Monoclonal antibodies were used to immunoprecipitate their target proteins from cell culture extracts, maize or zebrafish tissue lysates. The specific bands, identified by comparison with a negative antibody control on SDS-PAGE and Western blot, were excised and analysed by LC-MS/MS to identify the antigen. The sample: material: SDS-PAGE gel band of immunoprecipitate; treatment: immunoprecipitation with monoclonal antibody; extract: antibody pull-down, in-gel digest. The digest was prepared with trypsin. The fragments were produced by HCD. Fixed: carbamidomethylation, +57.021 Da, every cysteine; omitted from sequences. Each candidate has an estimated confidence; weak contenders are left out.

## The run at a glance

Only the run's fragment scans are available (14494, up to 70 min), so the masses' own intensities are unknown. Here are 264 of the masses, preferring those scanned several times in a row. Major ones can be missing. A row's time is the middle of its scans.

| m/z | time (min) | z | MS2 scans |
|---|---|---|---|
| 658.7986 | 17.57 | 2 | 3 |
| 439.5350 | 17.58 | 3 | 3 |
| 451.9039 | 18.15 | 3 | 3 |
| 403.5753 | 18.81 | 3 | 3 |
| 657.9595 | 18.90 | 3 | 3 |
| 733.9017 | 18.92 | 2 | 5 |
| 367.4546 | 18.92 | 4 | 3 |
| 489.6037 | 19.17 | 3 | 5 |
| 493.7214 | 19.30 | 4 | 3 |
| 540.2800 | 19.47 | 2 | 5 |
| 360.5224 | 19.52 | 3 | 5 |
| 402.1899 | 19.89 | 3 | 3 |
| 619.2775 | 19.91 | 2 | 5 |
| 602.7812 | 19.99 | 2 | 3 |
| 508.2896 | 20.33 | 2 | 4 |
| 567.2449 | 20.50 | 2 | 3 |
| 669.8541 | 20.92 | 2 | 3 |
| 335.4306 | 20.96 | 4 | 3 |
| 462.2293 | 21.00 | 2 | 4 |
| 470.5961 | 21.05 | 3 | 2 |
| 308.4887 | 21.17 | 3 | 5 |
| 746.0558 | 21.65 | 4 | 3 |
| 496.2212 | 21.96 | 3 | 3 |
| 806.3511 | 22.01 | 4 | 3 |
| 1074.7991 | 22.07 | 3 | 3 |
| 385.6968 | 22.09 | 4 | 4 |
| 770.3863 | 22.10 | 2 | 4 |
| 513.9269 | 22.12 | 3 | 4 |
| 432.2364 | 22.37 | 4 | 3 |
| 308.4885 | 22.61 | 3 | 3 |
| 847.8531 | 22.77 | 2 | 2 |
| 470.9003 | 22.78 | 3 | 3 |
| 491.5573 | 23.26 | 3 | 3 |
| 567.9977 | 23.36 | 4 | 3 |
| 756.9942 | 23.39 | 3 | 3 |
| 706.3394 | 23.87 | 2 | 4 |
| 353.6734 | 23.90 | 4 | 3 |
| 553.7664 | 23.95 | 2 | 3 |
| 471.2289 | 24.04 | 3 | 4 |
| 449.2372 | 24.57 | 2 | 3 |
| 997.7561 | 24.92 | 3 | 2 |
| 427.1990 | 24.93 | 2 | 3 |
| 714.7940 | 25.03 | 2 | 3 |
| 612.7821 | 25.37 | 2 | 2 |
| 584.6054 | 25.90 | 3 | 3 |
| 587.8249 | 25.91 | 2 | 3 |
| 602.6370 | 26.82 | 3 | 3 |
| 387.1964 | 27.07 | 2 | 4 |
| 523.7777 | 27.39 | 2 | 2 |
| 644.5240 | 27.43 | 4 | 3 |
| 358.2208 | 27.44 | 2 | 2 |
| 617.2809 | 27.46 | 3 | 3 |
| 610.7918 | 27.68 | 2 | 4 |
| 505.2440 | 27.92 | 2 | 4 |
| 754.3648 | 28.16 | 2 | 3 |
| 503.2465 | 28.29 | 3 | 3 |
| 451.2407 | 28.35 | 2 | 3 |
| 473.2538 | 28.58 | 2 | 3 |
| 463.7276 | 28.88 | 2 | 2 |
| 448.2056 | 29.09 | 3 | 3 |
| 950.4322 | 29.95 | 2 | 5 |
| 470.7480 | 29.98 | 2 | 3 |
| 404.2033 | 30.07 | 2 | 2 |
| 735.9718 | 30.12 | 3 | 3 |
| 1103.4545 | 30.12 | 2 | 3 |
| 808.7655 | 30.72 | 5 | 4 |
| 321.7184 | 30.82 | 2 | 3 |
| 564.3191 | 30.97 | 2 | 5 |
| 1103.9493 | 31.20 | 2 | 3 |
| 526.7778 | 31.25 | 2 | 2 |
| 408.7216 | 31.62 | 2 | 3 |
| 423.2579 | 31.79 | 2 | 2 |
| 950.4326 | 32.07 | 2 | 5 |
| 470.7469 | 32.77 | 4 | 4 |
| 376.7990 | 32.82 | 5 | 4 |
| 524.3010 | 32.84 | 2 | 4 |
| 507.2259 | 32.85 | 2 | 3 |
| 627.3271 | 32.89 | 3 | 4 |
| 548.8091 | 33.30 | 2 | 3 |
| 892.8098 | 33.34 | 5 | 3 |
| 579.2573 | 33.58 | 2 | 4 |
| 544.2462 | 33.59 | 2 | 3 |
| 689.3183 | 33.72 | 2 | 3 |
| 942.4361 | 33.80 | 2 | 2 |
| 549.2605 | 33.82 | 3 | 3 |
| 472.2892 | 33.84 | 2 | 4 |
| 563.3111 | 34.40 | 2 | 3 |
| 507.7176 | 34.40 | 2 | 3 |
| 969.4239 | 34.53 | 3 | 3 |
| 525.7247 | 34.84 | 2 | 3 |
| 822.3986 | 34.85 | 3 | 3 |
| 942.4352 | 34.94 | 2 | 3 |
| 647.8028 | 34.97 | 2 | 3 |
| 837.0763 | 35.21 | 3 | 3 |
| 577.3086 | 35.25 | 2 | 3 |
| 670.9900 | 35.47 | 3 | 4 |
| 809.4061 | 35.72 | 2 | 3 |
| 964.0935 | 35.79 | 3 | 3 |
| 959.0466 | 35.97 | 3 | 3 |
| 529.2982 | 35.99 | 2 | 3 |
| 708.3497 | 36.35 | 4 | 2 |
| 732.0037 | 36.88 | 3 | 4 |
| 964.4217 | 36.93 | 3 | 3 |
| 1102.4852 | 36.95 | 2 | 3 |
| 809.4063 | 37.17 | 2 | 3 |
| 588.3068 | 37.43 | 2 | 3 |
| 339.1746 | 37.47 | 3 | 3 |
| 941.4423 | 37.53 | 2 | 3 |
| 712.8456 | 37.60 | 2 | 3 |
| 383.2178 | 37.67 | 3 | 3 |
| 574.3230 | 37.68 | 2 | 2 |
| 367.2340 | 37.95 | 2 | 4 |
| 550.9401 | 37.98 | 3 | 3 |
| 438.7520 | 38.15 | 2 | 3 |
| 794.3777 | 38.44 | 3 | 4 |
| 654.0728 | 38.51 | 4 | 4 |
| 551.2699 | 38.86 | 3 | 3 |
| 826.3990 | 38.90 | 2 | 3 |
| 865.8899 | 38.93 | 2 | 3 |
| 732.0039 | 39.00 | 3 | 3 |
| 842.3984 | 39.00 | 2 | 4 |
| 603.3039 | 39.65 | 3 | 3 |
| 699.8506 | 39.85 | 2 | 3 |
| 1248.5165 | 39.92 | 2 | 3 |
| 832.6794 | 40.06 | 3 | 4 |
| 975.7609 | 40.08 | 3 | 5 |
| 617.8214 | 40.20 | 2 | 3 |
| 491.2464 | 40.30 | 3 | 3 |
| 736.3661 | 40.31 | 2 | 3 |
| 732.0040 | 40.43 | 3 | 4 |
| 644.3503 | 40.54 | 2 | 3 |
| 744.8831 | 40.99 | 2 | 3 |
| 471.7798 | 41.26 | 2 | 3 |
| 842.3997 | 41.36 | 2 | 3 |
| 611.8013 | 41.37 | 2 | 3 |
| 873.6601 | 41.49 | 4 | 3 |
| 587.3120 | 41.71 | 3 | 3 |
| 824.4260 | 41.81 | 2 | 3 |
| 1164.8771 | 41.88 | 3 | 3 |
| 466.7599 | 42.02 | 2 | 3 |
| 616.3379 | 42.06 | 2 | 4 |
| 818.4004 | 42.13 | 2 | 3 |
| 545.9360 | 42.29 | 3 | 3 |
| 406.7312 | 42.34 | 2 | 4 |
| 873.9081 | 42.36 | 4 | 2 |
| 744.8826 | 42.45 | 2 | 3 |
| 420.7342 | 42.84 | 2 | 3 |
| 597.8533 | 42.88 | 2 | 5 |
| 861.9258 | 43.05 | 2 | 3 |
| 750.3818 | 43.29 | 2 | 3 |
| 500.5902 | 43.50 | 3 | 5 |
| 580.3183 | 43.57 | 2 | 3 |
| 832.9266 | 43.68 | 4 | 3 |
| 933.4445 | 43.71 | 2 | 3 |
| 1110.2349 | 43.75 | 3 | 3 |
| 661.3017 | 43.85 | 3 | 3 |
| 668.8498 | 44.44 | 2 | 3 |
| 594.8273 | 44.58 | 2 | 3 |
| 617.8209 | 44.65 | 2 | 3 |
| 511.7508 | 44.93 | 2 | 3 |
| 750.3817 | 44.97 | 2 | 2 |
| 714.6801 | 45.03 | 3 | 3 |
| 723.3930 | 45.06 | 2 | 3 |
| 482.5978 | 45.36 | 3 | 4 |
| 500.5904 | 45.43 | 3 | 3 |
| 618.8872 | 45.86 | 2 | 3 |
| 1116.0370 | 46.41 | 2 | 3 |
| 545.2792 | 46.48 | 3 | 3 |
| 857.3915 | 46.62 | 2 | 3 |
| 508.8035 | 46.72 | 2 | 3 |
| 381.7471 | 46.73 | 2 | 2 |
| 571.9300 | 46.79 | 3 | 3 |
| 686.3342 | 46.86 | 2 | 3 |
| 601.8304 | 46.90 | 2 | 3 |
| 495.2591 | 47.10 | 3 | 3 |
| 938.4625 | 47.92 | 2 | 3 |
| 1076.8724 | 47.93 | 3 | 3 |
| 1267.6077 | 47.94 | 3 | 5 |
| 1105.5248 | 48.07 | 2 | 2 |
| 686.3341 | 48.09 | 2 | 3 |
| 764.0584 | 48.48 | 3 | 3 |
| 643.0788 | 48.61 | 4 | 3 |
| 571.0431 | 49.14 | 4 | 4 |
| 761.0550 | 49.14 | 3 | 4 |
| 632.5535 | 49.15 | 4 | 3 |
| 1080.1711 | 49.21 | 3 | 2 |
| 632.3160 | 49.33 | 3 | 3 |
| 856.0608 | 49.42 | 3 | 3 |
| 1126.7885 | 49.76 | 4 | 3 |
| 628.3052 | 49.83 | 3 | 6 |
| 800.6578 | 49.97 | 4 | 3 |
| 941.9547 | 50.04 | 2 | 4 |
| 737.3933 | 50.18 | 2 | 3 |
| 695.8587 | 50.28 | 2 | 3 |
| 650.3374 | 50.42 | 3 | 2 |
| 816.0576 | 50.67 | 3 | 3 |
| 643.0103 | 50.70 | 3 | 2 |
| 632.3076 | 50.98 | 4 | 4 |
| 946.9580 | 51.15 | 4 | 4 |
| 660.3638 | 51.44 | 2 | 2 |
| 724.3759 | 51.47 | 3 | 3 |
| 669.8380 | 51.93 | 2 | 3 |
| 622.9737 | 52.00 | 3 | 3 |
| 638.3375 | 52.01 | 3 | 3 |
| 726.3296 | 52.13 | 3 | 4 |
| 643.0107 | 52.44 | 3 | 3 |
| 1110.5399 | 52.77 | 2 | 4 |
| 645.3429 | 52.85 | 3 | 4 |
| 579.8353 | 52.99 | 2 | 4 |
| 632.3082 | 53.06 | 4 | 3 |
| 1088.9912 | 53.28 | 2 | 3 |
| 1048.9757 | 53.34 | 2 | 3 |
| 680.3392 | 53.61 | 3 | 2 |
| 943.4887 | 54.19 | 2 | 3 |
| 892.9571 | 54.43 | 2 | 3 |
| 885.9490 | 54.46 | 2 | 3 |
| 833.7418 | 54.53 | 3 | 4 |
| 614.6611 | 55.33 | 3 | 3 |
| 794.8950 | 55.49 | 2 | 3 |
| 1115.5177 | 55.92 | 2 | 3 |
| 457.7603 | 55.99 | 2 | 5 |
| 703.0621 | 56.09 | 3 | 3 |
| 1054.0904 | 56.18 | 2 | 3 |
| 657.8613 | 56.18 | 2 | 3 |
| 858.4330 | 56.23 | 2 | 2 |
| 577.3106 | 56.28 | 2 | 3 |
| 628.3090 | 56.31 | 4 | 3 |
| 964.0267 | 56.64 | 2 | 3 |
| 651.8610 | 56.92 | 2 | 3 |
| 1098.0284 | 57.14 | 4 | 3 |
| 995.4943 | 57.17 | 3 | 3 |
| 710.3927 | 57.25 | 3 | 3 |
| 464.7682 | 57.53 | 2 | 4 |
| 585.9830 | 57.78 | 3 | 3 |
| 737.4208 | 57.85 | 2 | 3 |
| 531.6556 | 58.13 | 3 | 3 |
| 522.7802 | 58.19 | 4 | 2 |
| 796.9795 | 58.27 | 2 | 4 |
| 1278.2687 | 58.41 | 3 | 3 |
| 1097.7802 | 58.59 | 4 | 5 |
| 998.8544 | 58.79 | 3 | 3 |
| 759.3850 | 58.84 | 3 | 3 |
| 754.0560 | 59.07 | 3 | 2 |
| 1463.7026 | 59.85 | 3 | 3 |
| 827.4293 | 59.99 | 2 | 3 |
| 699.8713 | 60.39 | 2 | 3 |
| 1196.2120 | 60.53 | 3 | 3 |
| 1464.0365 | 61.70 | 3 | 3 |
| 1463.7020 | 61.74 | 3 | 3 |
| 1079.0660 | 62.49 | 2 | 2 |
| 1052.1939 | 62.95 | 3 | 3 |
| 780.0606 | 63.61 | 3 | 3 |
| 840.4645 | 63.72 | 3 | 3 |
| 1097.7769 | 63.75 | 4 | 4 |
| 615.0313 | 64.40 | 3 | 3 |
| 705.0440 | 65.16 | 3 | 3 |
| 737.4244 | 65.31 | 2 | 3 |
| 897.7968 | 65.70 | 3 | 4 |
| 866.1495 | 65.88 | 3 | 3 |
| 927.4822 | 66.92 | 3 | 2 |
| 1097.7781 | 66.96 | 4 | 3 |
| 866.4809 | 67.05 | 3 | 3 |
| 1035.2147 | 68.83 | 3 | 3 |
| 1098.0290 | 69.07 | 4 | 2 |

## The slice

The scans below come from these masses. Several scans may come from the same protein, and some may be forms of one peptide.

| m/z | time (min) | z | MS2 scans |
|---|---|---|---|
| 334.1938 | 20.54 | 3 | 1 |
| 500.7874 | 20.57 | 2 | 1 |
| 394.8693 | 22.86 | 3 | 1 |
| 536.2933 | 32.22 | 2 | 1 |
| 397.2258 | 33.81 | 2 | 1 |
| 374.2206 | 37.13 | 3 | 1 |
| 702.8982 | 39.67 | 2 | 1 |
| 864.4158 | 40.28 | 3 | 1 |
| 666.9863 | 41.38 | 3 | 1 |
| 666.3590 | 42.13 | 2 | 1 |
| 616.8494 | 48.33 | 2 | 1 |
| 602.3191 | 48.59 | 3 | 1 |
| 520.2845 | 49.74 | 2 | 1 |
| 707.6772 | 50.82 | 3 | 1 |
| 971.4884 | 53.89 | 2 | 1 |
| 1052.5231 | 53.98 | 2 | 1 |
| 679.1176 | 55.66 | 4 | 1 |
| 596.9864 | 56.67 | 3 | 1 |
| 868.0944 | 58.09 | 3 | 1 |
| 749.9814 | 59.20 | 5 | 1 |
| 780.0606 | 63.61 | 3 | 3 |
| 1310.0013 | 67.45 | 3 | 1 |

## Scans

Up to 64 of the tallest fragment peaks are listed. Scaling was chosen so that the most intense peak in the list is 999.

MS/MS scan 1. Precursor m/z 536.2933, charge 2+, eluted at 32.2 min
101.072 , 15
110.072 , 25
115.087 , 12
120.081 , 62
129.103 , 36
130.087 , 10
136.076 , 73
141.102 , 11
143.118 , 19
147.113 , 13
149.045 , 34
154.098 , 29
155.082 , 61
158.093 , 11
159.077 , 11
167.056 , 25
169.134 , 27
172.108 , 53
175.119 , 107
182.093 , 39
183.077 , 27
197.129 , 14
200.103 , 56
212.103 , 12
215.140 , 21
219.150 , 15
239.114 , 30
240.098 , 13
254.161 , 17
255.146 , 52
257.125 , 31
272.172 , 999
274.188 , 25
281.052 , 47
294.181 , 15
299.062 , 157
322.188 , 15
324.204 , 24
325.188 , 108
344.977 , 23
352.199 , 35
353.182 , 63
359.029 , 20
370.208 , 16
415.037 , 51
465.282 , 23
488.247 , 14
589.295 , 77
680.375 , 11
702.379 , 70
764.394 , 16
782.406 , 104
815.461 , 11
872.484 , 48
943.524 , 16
Ranking:
1. QAGLLTTDPR (99%)
Explained peaks:
mz,ion
101.072,a1
158.093,y1-NH3
172.108,a2
175.119,y1
182.093,b2-H2O
183.077,b2-NH3
197.129,LT-H2O internal
200.103,b2
215.140,LT internal
239.114,b3-H2O
240.098,b3-NH3
254.161,y2-H2O
255.146,y2-NH3
257.125,b3
272.172,y2
352.199,b4-H2O
353.182,b4-NH3
370.208,b4
465.282,b5-H2O
488.247,y4
589.295,y5
702.379,y6
782.406,b8-H2O
815.461,y7
872.484,y8
943.524,y9

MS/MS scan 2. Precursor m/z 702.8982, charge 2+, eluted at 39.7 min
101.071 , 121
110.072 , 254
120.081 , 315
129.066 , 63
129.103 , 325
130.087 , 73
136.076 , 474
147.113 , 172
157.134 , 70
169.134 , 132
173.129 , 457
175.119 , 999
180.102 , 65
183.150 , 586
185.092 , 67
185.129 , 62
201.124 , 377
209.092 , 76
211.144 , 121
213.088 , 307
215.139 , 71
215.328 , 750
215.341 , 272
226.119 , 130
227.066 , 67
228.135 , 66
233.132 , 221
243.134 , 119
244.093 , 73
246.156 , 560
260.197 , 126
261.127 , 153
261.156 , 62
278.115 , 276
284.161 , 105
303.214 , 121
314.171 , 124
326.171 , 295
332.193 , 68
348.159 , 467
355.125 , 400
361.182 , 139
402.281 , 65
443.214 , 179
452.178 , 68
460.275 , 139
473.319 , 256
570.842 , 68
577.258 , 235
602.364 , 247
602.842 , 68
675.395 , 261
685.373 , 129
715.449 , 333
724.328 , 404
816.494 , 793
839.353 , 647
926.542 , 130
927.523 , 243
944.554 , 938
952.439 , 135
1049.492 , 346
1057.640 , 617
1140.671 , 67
Ranking:
1. SLM[Oxidation]IQTLEAVKR (99%)
Explained peaks:
mz,ion
101.071,Q immonium
173.129,a2
175.119,y1
201.124,b2
284.161,b3-CH4SO
303.214,y2
314.171,LEA internal
348.159,b3
402.281,y3
473.319,y4
570.842,y10-CH4SO(2+)
602.364,y5
602.842,y10(2+)
715.449,y6
816.494,y7
926.542,y8-H2O
927.523,y8-NH3
944.554,y8
1057.640,y9
1140.671,y10-CH4SO

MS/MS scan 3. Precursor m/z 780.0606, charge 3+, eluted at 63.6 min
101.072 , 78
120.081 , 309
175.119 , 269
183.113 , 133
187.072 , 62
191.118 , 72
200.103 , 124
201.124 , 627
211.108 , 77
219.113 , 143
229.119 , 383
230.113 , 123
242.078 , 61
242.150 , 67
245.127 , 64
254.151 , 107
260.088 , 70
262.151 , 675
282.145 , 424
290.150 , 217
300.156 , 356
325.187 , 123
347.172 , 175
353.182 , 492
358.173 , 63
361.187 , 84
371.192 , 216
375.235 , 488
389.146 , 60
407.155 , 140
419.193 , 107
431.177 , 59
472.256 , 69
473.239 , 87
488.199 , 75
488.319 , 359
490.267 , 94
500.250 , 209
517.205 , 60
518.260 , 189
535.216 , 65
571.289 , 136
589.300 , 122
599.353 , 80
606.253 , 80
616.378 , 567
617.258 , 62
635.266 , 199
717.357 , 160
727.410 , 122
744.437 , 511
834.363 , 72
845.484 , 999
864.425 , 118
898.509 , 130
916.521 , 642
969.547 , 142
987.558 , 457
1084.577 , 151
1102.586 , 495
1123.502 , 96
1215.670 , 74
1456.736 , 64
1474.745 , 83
Ranking:
1. EVAAFAQFGSDLDAATQQLLSR (99%)
Explained peaks:
mz,ion
101.072,Q immonium
120.081,F immonium
175.119,y1
187.072,DA internal
191.118,AF-CO internal
200.103,AQ internal
201.124,a2
211.108,b2-H2O
219.113,AF internal
229.119,b2
230.113,TQ internal
242.078,GSD-H2O internal
242.150,QL internal
245.127,y2-NH3
260.088,GSD internal
262.151,y2
282.145,b3-H2O
290.150,AAF internal
300.156,b3
347.172,FAQ internal
353.182,b4-H2O
358.173,TQQ internal
361.187,AAFA internal
371.192,b4
375.235,y3
407.155,FGSD internal
431.177,SDLD internal
488.319,y4
490.267,a5
500.250,b5-H2O
518.260,b5
571.289,b6-H2O
589.300,b6
599.353,y5-NH3
616.378,y5
717.357,b7
727.410,y6-NH3
744.437,y6
845.484,y7
864.425,b8
898.509,y8-H2O
916.521,y8
969.547,y9-H2O
987.558,y9
1084.577,y10-H2O
1102.586,y10
1123.502,b11
1215.670,y11
1456.736,y14-H2O
1474.745,y14

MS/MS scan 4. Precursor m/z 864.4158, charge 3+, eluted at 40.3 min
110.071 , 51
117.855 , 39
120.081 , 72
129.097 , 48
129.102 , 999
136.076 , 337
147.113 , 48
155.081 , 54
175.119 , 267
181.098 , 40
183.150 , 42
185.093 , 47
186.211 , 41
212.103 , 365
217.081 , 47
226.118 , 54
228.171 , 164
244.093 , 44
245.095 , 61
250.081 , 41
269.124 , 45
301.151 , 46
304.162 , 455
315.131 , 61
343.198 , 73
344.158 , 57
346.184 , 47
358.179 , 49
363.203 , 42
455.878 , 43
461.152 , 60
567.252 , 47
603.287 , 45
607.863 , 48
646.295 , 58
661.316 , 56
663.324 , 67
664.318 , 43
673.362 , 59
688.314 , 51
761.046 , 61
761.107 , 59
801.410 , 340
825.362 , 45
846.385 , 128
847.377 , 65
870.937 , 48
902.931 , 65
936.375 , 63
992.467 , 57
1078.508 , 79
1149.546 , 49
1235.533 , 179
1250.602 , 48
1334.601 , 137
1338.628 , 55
Ranking:
1. VKDTEDVPM[Oxidation]ILVGNKCDLEDER (90%)
Explained peaks:
mz,ion
175.119,y1
228.171,b2
304.162,y2
343.198,b3
358.179,PM[Oxidation]I internal
461.152,DTED internal
661.316,y5
688.314,b6
870.937,y15-CH4SO(2+)
902.931,y15(2+)
936.375,y7
1078.508,b19-NH3(2+)
1235.533,y10
1334.601,y11

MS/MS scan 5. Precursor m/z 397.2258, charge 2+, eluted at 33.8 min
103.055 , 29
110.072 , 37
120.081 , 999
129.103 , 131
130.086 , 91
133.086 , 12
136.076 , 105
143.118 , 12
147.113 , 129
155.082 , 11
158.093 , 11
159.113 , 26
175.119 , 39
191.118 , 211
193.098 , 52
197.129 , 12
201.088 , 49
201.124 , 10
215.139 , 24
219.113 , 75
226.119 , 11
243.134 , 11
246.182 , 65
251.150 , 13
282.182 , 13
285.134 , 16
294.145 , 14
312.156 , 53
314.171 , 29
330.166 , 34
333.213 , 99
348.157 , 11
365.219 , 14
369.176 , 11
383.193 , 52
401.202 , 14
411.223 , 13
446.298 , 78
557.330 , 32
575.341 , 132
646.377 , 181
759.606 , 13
Ranking:
1. FAELSVK (99%)
Explained peaks:
mz,ion
120.081,F immonium
129.103,y1-H2O
130.086,y1-NH3
147.113,y1
191.118,a2
201.088,AE internal
201.124,LS internal
215.139,y4-NH3(2+)
219.113,b2
243.134,EL internal
246.182,y2
312.156,ELS-H2O internal
314.171,AEL internal
330.166,ELS internal
333.213,y3
348.157,b3
401.202,AELS internal
446.298,y4
557.330,y5-H2O
575.341,y5
646.377,y6

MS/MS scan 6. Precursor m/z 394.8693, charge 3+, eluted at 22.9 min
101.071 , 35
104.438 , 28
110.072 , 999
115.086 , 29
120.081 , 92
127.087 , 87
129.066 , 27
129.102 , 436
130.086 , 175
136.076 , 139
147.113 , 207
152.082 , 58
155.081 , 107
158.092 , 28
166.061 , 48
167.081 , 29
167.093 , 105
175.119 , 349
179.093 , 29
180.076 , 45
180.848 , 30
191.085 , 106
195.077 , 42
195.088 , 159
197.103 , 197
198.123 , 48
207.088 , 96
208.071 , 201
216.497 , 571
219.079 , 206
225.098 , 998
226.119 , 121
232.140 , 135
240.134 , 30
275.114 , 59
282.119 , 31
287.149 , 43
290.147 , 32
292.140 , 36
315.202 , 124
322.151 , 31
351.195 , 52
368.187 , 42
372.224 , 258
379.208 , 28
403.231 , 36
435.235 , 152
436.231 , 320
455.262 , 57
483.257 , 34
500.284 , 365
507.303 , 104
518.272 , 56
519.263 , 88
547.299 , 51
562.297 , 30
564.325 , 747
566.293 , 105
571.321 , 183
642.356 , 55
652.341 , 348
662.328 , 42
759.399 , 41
Ranking:
1. HSPLTQM[Oxidation]GPAK (99%)
Explained peaks:
mz,ion
101.071,Q immonium
110.072,H immonium
129.102,y1-H2O
130.086,y1-NH3
147.113,y1
197.103,a2
207.088,b2-H2O
225.098,b2
226.119,GPA internal
315.202,y3
322.151,b3
372.224,y4
435.235,b4
455.262,y5-CH4SO
518.272,b5-H2O
519.263,y5
Another precursor seems to contribute: M[Oxidation]AAPIDR/2 at m/z 395.20, with y1 175.119, b2 219.079, y2 290.147, y3 403.231, y4 500.284, y5 571.321, y6 642.356

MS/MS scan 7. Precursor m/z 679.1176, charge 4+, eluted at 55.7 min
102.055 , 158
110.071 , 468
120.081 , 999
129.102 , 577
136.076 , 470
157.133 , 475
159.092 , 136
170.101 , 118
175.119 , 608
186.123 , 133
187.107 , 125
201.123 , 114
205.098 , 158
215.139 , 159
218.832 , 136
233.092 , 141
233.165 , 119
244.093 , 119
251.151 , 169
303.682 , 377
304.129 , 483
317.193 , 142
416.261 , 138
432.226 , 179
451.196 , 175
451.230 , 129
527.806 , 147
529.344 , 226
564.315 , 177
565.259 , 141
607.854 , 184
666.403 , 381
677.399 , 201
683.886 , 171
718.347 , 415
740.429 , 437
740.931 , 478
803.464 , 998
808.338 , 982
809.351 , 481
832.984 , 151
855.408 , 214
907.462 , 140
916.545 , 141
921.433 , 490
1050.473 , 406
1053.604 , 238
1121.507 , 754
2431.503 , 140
Ranking:
1. KGYSEQDLEAILDVVHLHHILQR (99%)
Explained peaks:
mz,ion
102.055,E immonium
110.071,H immonium
136.076,Y immonium
175.119,y1
186.123,b2
244.093,QD internal
251.151,HL internal
416.261,y3
451.230,DVVH internal
529.344,y4
565.259,b5
666.403,y5
683.886,y11(2+)
740.429,y12(2+)
740.931,y12(2+) iso1
803.464,y6
808.338,b7
916.545,y7
921.433,b8
1050.473,b9
1053.604,y8
1121.507,b10

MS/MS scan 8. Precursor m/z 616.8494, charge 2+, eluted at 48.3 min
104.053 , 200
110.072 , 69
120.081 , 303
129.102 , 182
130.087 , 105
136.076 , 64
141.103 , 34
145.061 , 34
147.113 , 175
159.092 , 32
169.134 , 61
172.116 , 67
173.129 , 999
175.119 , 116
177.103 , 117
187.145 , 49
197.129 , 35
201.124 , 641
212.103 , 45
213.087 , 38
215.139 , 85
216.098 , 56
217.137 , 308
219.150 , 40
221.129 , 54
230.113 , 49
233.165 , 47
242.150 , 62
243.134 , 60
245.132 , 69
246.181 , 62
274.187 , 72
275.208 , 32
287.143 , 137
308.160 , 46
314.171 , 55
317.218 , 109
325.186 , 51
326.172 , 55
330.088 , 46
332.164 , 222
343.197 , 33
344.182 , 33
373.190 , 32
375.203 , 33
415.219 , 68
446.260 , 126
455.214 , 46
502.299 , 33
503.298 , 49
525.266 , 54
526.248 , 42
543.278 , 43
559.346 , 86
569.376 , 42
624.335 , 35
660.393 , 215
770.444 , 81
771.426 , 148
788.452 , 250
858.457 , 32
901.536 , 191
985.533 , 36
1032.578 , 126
Ranking:
1. SLMIQTLEAVK (99%)
Explained peaks:
mz,ion
104.053,M immonium
129.102,y1-H2O
130.087,y1-NH3
147.113,y1
173.129,a2
187.145,TL-CO internal
197.129,TL-H2O internal
201.124,b2
212.103,QT-H2O internal
215.139,TL internal
217.137,LM-CO internal
230.113,QT internal
242.150,IQ internal
243.134,LE internal
245.132,LM internal
246.181,y2
314.171,LEA internal
317.218,y3
325.186,IQT-H2O internal
326.172,TLE-H2O internal
332.164,b3
343.197,IQT internal
344.182,TLE internal
373.190,MIQ internal
415.219,TLEA internal
446.260,y4
559.346,y5
660.393,y6
770.444,y7-H2O
771.426,y7-NH3
788.452,y7
901.536,y8
1032.578,y9

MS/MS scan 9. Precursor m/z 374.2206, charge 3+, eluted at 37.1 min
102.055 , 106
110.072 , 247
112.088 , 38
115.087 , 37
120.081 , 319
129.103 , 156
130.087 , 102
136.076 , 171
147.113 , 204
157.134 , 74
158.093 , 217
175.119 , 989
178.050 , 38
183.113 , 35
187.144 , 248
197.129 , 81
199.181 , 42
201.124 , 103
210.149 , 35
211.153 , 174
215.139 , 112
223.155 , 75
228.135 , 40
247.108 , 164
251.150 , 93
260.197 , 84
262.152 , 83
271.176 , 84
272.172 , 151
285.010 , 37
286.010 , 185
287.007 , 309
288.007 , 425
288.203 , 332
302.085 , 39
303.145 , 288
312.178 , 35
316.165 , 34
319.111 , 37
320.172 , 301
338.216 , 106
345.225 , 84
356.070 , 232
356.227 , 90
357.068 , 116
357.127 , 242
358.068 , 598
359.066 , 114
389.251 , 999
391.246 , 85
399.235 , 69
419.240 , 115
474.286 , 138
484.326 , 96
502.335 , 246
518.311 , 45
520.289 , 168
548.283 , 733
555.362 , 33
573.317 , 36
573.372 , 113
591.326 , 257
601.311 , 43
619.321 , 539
Ranking:
1. YRVEALTLR (99%)
Explained peaks:
mz,ion
102.055,E immonium
112.088,R-NH3 immonium
136.076,Y immonium
158.093,y1-NH3
175.119,y1
187.144,LT-CO internal
197.129,LT-H2O internal
215.139,LT internal
271.176,y2-NH3
288.203,y2
303.145,b2-NH3
320.172,b2
389.251,y3
391.246,a3
419.240,b3
484.326,y4-H2O
502.335,y4
520.289,a4
548.283,b4
555.362,y5-H2O
573.372,y5
591.326,a5
601.311,b5-H2O
619.321,b5

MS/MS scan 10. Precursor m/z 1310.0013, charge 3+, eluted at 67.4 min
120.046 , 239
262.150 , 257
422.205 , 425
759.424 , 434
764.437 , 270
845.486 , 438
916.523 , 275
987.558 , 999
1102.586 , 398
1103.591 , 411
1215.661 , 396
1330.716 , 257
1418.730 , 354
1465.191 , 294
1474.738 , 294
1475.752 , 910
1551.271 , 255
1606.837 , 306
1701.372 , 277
Ranking:
1. QVAGTMKLELAQ[Deamidated]YREVAAFAQFGSDLDAATQQLLSR (45%)
2. QVAGTMKLELAQYREVAAFAQ[Deamidated]FGSDLDAATQQLLSR (40%)
3. other (15%)
Explained peaks for the leading candidate:
mz,ion
262.150,y2
845.486,y7
916.523,y8
987.558,y9
1102.586,y10
1103.591,y10 iso1
1215.661,y11
1330.716,y12
1474.738,y14
1606.837,y29(2+)

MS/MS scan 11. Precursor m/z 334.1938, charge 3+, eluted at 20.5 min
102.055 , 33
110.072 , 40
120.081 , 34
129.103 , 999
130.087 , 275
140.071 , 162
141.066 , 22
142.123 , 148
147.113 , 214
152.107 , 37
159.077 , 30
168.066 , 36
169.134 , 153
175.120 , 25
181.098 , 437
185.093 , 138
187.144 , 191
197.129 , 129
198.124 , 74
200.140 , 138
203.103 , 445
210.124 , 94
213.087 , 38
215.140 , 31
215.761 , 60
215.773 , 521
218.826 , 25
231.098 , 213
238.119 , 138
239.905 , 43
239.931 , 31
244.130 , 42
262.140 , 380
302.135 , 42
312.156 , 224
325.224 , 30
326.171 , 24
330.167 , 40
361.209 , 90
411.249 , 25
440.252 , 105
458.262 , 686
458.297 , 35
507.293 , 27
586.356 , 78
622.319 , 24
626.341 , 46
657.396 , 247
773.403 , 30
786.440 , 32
Ranking:
1. LTEAKPVDK (99%)
Explained peaks:
mz,ion
102.055,E immonium
129.103,y1-H2O
130.087,y1-NH3
147.113,y1
187.144,a2
197.129,b2-H2O
215.140,b2
244.130,y2-H2O
262.140,y2
302.135,TEA internal
312.156,PVD internal
325.224,KPV internal
326.171,b3-H2O
361.209,y3
440.252,y4-H2O
458.262,y4
586.356,y5
657.396,y6
786.440,y7

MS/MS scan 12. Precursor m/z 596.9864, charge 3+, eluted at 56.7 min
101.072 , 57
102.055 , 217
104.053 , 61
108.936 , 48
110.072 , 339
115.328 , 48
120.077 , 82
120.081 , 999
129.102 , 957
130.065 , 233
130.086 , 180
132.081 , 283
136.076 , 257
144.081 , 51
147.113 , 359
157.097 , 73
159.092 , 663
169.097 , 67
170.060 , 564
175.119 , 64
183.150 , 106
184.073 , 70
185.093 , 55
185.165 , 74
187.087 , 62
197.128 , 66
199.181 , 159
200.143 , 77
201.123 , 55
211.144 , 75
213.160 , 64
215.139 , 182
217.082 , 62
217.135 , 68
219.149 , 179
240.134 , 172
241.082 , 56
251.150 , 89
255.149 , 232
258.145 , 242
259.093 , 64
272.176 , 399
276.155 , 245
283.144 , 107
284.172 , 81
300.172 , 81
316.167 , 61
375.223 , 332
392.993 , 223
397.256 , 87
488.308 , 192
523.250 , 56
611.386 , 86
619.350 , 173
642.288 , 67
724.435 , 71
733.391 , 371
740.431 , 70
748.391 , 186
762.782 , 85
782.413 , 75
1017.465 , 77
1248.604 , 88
Ranking:
1. WLIKEELEEMLVEK (99%)
Explained peaks:
mz,ion
102.055,E immonium
104.053,M immonium
129.102,y1-H2O
130.086,y1-NH3
147.113,y1
159.092,W immonium
258.145,y2-H2O
272.176,a2
276.155,y2
300.172,b2
375.223,y3
488.308,y4
619.350,y5
748.391,y6
782.413,b6-NH3
1248.604,y10

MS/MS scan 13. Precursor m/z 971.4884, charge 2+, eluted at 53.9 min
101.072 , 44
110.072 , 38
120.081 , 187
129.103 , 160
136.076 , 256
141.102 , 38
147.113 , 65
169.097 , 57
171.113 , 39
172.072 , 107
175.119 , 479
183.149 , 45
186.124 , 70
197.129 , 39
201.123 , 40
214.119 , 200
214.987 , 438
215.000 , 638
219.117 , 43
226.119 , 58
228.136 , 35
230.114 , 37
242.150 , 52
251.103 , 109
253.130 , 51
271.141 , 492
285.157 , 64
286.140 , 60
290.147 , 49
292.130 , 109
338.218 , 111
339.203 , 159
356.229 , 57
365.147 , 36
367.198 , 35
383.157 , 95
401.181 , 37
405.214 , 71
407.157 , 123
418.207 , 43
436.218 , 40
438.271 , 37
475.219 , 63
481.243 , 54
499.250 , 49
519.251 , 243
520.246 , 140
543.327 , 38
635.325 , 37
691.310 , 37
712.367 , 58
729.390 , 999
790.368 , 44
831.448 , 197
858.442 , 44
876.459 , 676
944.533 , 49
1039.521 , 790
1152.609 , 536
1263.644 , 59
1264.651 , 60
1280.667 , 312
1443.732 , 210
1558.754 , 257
Ranking:
1. VNGIDYQLYFPITQDR (99%)
Explained peaks:
mz,ion
101.072,Q immonium
120.081,F immonium
136.076,Y immonium
171.113,GI internal
172.072,NG internal
175.119,y1
186.124,a2
214.119,b2
230.114,TQ internal
242.150,QL internal
253.130,b3-H2O
271.141,b3
285.157,NGI internal
286.140,GID internal
290.147,y2
292.130,YQ internal
367.198,b4-NH3
401.181,y3-NH3
405.214,YQL internal
407.157,DYQ internal
418.207,y3
481.243,b5-H2O
499.250,b5
519.251,y4
712.367,y6-NH3
729.390,y6
790.368,b7
858.442,y7-H2O
876.459,y7
1039.521,y8
1152.609,y9
1263.644,y10-NH3
1264.651,y10-NH3 iso1
1280.667,y10
1443.732,y11
1558.754,y12

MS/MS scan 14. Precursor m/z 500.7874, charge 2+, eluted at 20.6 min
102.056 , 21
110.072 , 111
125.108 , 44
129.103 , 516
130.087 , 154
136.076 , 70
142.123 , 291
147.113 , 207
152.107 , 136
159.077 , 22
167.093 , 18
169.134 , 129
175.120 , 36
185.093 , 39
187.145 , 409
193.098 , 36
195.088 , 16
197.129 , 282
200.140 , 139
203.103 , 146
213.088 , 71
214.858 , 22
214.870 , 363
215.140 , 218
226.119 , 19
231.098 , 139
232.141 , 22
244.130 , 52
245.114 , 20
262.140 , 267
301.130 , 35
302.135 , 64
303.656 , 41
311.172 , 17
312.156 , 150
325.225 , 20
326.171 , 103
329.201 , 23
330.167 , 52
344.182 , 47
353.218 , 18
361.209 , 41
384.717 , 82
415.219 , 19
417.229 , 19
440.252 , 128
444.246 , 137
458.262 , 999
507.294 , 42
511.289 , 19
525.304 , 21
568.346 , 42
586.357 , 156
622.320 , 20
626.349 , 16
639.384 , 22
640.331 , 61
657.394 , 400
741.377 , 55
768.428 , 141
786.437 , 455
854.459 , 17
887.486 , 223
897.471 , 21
The same neutral mass as scan 11, in a different charge state and at about the same time. The peaks in common include scan 11's b2, y1, y2, y3, y4, y5, y6 and y7.
Ranking:
1. LTEAKPVDK (99%)
Explained peaks:
mz,ion
102.056,E immonium
129.103,y1-H2O
130.087,y1-NH3
147.113,y1
187.145,a2
197.129,b2-H2O
200.140,AK internal
203.103,TE-CO internal
213.088,TE-H2O internal
215.140,b2
231.098,TE internal
244.130,y2-H2O
245.114,y2-NH3
262.140,y2
302.135,TEA internal
312.156,PVD internal
325.225,KPV internal
326.171,b3-H2O
329.201,y6(2+)
344.182,b3
361.209,y3
384.717,y7-H2O(2+)
415.219,b4
440.252,y4-H2O
444.246,y8(2+)
458.262,y4
525.304,b5-H2O
568.346,y5-H2O
586.357,y5
639.384,y6-H2O
657.394,y6
768.428,y7-H2O
786.437,y7
854.459,b8
887.486,y8

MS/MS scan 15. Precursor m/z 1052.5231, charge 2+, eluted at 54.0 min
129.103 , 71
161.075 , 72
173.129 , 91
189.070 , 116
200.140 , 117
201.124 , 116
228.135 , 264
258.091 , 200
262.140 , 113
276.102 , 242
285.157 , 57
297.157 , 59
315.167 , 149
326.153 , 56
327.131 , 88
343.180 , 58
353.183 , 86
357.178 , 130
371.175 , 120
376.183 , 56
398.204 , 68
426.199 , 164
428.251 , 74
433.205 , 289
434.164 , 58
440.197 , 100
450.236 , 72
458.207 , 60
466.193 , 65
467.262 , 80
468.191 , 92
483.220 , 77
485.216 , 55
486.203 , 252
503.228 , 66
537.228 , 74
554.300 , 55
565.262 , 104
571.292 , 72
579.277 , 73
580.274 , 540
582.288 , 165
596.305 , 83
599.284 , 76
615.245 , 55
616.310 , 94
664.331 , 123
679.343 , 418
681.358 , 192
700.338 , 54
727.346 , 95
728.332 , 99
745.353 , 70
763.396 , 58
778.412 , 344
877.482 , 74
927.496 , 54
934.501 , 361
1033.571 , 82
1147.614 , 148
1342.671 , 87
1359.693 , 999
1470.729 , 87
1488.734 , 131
Ranking:
1. GMSLNLEPDNVGVVVFGNDK (99%)
Explained peaks:
mz,ion
129.103,y1-H2O
161.075,a2
173.129,SL-CO internal
189.070,b2
200.140,LN-CO internal
201.124,SL internal
228.135,LN internal
258.091,b3-H2O
262.140,y2
276.102,b3
297.157,SLN-H2O internal
315.167,SLN internal
327.131,PDN internal
357.178,NLE internal
371.175,b4-H2O
376.183,y3
426.199,PDNV internal
428.251,SLNL internal
433.205,y4
483.220,PDNVG internal
485.216,b5-H2O
486.203,b5-NH3
503.228,b5
580.274,y5
582.288,PDNVGV internal
599.284,b6-NH3
616.310,b6
679.343,y6
727.346,b7-H2O
728.332,b7-NH3
745.353,b7
778.412,y7
877.482,y8
934.501,y9
1033.571,y10
1147.614,y11
1342.671,y13-NH3
1359.693,y13
1470.729,y14-H2O
1488.734,y14

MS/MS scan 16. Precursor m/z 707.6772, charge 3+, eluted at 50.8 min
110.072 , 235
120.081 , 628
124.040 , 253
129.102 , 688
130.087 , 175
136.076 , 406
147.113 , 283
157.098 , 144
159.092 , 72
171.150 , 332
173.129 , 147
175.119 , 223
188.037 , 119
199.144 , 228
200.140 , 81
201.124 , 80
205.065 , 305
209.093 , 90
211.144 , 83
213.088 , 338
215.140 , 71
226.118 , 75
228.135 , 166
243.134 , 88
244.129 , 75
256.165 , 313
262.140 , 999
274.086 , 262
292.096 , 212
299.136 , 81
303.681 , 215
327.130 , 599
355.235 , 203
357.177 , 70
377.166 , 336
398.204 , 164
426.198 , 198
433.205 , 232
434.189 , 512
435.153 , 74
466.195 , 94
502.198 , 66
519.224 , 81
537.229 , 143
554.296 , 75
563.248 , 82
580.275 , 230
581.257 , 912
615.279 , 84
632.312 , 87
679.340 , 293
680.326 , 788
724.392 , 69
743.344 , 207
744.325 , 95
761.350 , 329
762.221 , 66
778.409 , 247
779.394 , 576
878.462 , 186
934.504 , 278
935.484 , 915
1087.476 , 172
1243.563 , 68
Ranking:
1. GM[Oxidation]SLNLEPDNVGVVVFGN[Deamidated]DK (99%)
Explained peaks:
mz,ion
120.081,F immonium
129.102,y1-H2O
130.087,y1-NH3
147.113,y1
157.098,VG internal
171.150,VV-CO internal
173.129,SL-CO internal
199.144,VV internal
200.140,LN-CO internal
201.124,SL internal
205.065,b2
213.088,PD internal
215.140,LE-CO internal
228.135,LN internal
243.134,LE internal
244.129,y2-H2O
256.165,VGV internal
262.140,y2
274.086,b3-H2O
292.096,b3
327.130,PDN internal
355.235,VGVV internal
357.177,NLE internal
377.166,y3
426.198,PDNV internal
434.189,y4
435.153,FGN[Deamidated]D internal
502.198,b5-NH3
519.224,b5
563.248,y5-H2O
581.257,y5
615.279,b6-NH3
632.312,b6
680.326,y6
743.344,b7-H2O
744.325,b7-NH3
761.350,b7
779.394,y7
878.462,y8
935.484,y9
1087.476,b10
1243.563,b12

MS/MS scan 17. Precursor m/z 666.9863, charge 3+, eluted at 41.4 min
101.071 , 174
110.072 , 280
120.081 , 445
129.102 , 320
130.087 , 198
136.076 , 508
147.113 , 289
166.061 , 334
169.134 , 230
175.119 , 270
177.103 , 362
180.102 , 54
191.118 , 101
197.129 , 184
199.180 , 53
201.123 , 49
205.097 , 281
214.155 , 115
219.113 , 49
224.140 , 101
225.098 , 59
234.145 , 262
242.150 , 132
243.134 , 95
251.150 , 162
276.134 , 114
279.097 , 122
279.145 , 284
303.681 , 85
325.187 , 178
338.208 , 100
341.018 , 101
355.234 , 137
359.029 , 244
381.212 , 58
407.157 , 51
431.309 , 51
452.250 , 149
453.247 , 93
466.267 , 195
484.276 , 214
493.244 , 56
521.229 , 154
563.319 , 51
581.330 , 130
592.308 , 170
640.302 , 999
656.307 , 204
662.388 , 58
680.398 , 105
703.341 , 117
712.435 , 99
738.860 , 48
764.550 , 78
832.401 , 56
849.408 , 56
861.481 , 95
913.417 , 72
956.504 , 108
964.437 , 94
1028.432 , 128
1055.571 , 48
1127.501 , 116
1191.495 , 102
Ranking:
1. QLIEPVQYDEQGM[Oxidation]AFSK (99%)
Explained peaks:
mz,ion
101.071,a1
120.081,F immonium
129.102,y1-H2O
130.087,y1-NH3
136.076,Y immonium
147.113,y1
214.155,a2
224.140,b2-H2O
234.145,y2
242.150,b2
325.187,PVQ internal
338.208,b3-NH3
355.234,b3
381.212,y3
407.157,QYD internal
452.250,y4
466.267,b4-H2O
484.276,b4
563.319,b5-H2O
581.330,b5
592.308,y6-CH4SO
656.307,y6
662.388,b6-H2O
680.398,b6
849.408,y8-CH4SO
913.417,y8
964.437,y9-CH4SO
1028.432,y9
1127.501,y10-CH4SO
1191.495,y10

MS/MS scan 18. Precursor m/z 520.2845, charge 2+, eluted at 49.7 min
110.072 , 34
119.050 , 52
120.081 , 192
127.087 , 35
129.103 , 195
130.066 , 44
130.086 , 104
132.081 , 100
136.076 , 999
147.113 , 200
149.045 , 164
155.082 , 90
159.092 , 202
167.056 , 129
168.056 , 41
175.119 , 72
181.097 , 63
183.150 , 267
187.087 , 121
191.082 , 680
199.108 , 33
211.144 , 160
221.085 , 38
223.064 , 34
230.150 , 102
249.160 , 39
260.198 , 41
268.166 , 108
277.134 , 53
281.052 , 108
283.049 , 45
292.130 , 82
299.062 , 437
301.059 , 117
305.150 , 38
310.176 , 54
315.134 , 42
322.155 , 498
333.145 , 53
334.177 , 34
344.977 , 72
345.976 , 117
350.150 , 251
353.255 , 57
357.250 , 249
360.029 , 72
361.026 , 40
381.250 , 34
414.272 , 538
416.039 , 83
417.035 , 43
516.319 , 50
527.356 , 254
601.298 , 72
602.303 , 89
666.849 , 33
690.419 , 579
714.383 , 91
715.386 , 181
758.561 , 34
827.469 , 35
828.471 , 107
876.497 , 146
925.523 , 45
Ranking:
1. YWYLGPLK (99%)
Explained peaks:
mz,ion
127.087,GP-CO internal
129.103,y1-H2O
130.086,y1-NH3
136.076,Y immonium
147.113,y1
155.082,GP internal
159.092,W immonium
183.150,PL-CO internal
211.144,PL internal
260.198,y2
268.166,LGP internal
322.155,a2
334.177,YLG internal
350.150,b2
357.250,y3
381.250,LGPL internal
414.272,y4
527.356,y5
690.419,y6
876.497,y7

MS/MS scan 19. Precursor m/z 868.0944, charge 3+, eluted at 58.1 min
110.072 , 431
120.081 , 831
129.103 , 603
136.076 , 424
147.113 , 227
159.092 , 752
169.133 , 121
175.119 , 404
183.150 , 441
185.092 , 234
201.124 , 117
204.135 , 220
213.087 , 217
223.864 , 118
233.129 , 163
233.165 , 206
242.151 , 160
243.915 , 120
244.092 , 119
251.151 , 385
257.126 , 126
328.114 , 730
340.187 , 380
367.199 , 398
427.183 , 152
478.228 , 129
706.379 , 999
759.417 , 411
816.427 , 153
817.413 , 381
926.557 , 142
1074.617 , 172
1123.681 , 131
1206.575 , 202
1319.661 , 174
Ranking:
1. DPDVNM[Oxidation]LHVFVLGEWQPIEYGK (90%)
Explained peaks:
mz,ion
110.072,H immonium
120.081,F immonium
129.103,y1-H2O
136.076,Y immonium
147.113,y1
159.092,W immonium
185.092,a2
204.135,y2
213.087,b2
251.151,LH internal
328.114,b3
340.187,PIE internal
367.199,y3
427.183,b4
478.228,y4-H2O
706.379,y6
816.427,y7-H2O
817.413,y7-NH3
1206.575,y10
1319.661,y11

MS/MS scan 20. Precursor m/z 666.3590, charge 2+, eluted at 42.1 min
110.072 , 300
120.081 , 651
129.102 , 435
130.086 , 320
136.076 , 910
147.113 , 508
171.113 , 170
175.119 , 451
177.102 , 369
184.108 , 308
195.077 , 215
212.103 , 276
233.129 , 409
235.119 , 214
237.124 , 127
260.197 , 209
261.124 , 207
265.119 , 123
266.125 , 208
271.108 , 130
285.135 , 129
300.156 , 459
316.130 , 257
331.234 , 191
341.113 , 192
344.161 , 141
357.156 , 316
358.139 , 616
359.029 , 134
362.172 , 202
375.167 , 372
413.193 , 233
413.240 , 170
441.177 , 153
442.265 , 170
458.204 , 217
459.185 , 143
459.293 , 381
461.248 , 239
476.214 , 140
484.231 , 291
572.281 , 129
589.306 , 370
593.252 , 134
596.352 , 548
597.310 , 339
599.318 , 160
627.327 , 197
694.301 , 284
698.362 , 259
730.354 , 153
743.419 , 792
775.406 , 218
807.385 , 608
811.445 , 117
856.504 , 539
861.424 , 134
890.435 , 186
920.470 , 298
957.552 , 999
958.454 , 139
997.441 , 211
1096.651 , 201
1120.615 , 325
Ranking:
1. NPYTIFHQALK (99%)
Explained peaks:
mz,ion
110.072,H immonium
120.081,F immonium
129.102,y1-H2O
130.086,y1-NH3
136.076,Y immonium
147.113,y1
184.108,a2
195.077,b2-NH3
212.103,b2
233.129,PY-CO internal
237.124,YT-CO internal
260.197,y2
261.124,PY internal
265.119,YT internal
266.125,HQ internal
285.135,FH internal
331.234,y3
344.161,PYT-H2O internal
357.156,b3-H2O
358.139,b3-NH3
362.172,PYT internal
375.167,b3
413.193,FHQ internal
442.265,y4-NH3
458.204,b4-H2O
459.185,b4-NH3
459.293,y4
476.214,b4
484.231,FHQA internal
596.352,y5
743.419,y6
856.504,y7
957.552,y8
1120.615,y9

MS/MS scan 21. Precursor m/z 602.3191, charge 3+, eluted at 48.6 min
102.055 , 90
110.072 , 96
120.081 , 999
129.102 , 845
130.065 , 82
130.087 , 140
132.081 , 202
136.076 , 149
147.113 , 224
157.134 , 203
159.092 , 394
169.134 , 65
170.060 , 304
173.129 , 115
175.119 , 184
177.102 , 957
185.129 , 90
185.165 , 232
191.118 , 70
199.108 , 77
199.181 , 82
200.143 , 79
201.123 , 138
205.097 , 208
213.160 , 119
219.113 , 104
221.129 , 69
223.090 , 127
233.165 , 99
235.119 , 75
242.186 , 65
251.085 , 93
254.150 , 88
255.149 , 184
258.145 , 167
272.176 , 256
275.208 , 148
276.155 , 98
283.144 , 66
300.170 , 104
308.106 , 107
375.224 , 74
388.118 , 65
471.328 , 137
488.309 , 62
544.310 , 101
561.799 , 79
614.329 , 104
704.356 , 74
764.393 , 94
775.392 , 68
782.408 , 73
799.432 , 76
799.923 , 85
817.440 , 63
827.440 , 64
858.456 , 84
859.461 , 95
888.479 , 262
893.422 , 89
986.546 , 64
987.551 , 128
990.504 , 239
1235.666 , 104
Compared with scan 12, the neutral mass is about 16.00 Da heavier. The peaks in common include scan 12's b2, y1, y2, y3 and y4. Moved by the same mass: scan 12's y6 to 764.393.
Ranking:
1. WLIKEELEEM[Oxidation]LVEK (99%)
Explained peaks:
mz,ion
102.055,E immonium
129.102,y1-H2O
130.087,y1-NH3
147.113,y1
159.092,W immonium
258.145,y2-H2O
272.176,a2
276.155,y2
300.170,b2
375.224,y3
488.309,y4
764.393,y6
782.408,b6-NH3
799.432,b6
893.422,y7

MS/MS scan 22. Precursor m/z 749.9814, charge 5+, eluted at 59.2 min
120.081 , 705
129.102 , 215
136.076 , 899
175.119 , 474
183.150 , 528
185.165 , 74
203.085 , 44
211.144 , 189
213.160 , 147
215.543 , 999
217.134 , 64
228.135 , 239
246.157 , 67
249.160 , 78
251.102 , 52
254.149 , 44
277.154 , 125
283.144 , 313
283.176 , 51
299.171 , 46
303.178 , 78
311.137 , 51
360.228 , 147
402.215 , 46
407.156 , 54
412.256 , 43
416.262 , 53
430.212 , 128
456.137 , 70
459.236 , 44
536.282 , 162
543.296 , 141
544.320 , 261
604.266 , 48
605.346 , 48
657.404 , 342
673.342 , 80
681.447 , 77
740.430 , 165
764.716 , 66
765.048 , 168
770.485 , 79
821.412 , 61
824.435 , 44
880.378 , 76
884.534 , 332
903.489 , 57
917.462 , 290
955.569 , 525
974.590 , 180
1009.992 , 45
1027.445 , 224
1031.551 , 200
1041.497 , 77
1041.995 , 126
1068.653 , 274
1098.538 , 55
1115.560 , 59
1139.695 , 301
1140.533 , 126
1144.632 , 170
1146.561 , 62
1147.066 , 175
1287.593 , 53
Ranking:
1. IKVNGIDYQLYFPITQDREQLM[Oxidation]FPFHFVDR (90%)
Explained peaks:
mz,ion
120.081,F immonium
136.076,Y immonium
175.119,y1
407.156,DYQ internal
459.236,y7(2+)
536.282,y4
673.342,y5
740.430,b7
764.716,y18(3+)
765.048,y18(3+) iso1
824.435,b14-NH3(2+)
903.489,b8
917.462,y7
1031.551,b9
1041.497,y16(2+)
1041.995,y16(2+) iso1
1144.632,b10
1146.561,y18(2+)

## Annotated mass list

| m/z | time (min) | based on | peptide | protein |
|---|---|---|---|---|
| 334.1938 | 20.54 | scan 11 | LTEAKPVDK | MRPL12 |
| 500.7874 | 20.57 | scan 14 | LTEAKPVDK | MRPL12 |
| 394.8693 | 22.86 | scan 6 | HSPLTQM[Oxidation]GPAK | MRPS28 |
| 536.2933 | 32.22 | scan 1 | QAGLLTTDPR | MRPS9 |
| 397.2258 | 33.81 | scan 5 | FAELSVK | ALDH1L2 |
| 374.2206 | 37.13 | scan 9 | YRVEALTLR | GPAA1 |
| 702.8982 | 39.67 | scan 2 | SLM[Oxidation]IQTLEAVKR | MRPS7 |
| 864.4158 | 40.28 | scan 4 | VKDTEDVPM[Oxidation]ILVGNKCDLEDER | RAP1A |
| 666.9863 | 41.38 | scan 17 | QLIEPVQYDEQGM[Oxidation]AFSK | MRPS9 |
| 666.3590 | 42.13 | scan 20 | NPYTIFHQALK | MRPS7 |
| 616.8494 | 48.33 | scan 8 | SLMIQTLEAVK | MRPS7 |
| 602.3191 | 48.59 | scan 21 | WLIKEELEEM[Oxidation]LVEK | MRPS9 |
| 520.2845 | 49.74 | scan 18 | YWYLGPLK | AGK |
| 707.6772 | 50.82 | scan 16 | GM[Oxidation]SLNLEPDNVGVVVFGN[Deamidated]DK | ATP5F1A |
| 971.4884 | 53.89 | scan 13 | VNGIDYQLYFPITQDR | MRPS9 |
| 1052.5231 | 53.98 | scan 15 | GMSLNLEPDNVGVVVFGNDK | ATP5F1A |
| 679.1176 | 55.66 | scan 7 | KGYSEQDLEAILDVVHLHHILQR | ABCD1 |
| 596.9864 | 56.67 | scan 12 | WLIKEELEEMLVEK | MRPS9 |
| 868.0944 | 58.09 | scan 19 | DPDVNM[Oxidation]LHVFVLGEWQPIEYGK | FADS2 |
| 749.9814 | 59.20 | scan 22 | IKVNGIDYQLYFPITQDREQLM[Oxidation]FPFHFVDR | MRPS9 |
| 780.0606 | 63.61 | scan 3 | EVAAFAQFGSDLDAATQQLLSR | ATP5F1A |
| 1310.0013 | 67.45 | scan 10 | QVAGTMKLELAQ[Deamidated]YREVAAFAQFGSDLDAATQQLLSR (uncertain) | ATP5F1A |

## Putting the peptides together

- Scans 1, 12, 13, 17, 21 and 22: 5 peptides of Small ribosomal subunit protein uS9m (MRPS9, P82933, Homo sapiens). These scans cover residues 199-212, 255-271, 293-322 and 366-375 of its 396 residues.
- Scans 2, 8 and 20: 3 peptides of Small ribosomal subunit protein uS7m (MRPS7, Q9Y2R9, Homo sapiens). These scans cover residues 109-120 and 140-150 of its 242 residues.
- Scans 3, 10, 15 and 16: 3 peptides of ATP synthase F(1) complex subunit alpha, mitochondrial (ATP5F1A, P25705, Homo sapiens). These scans cover residues 104-123 and 428-463 of its 553 residues.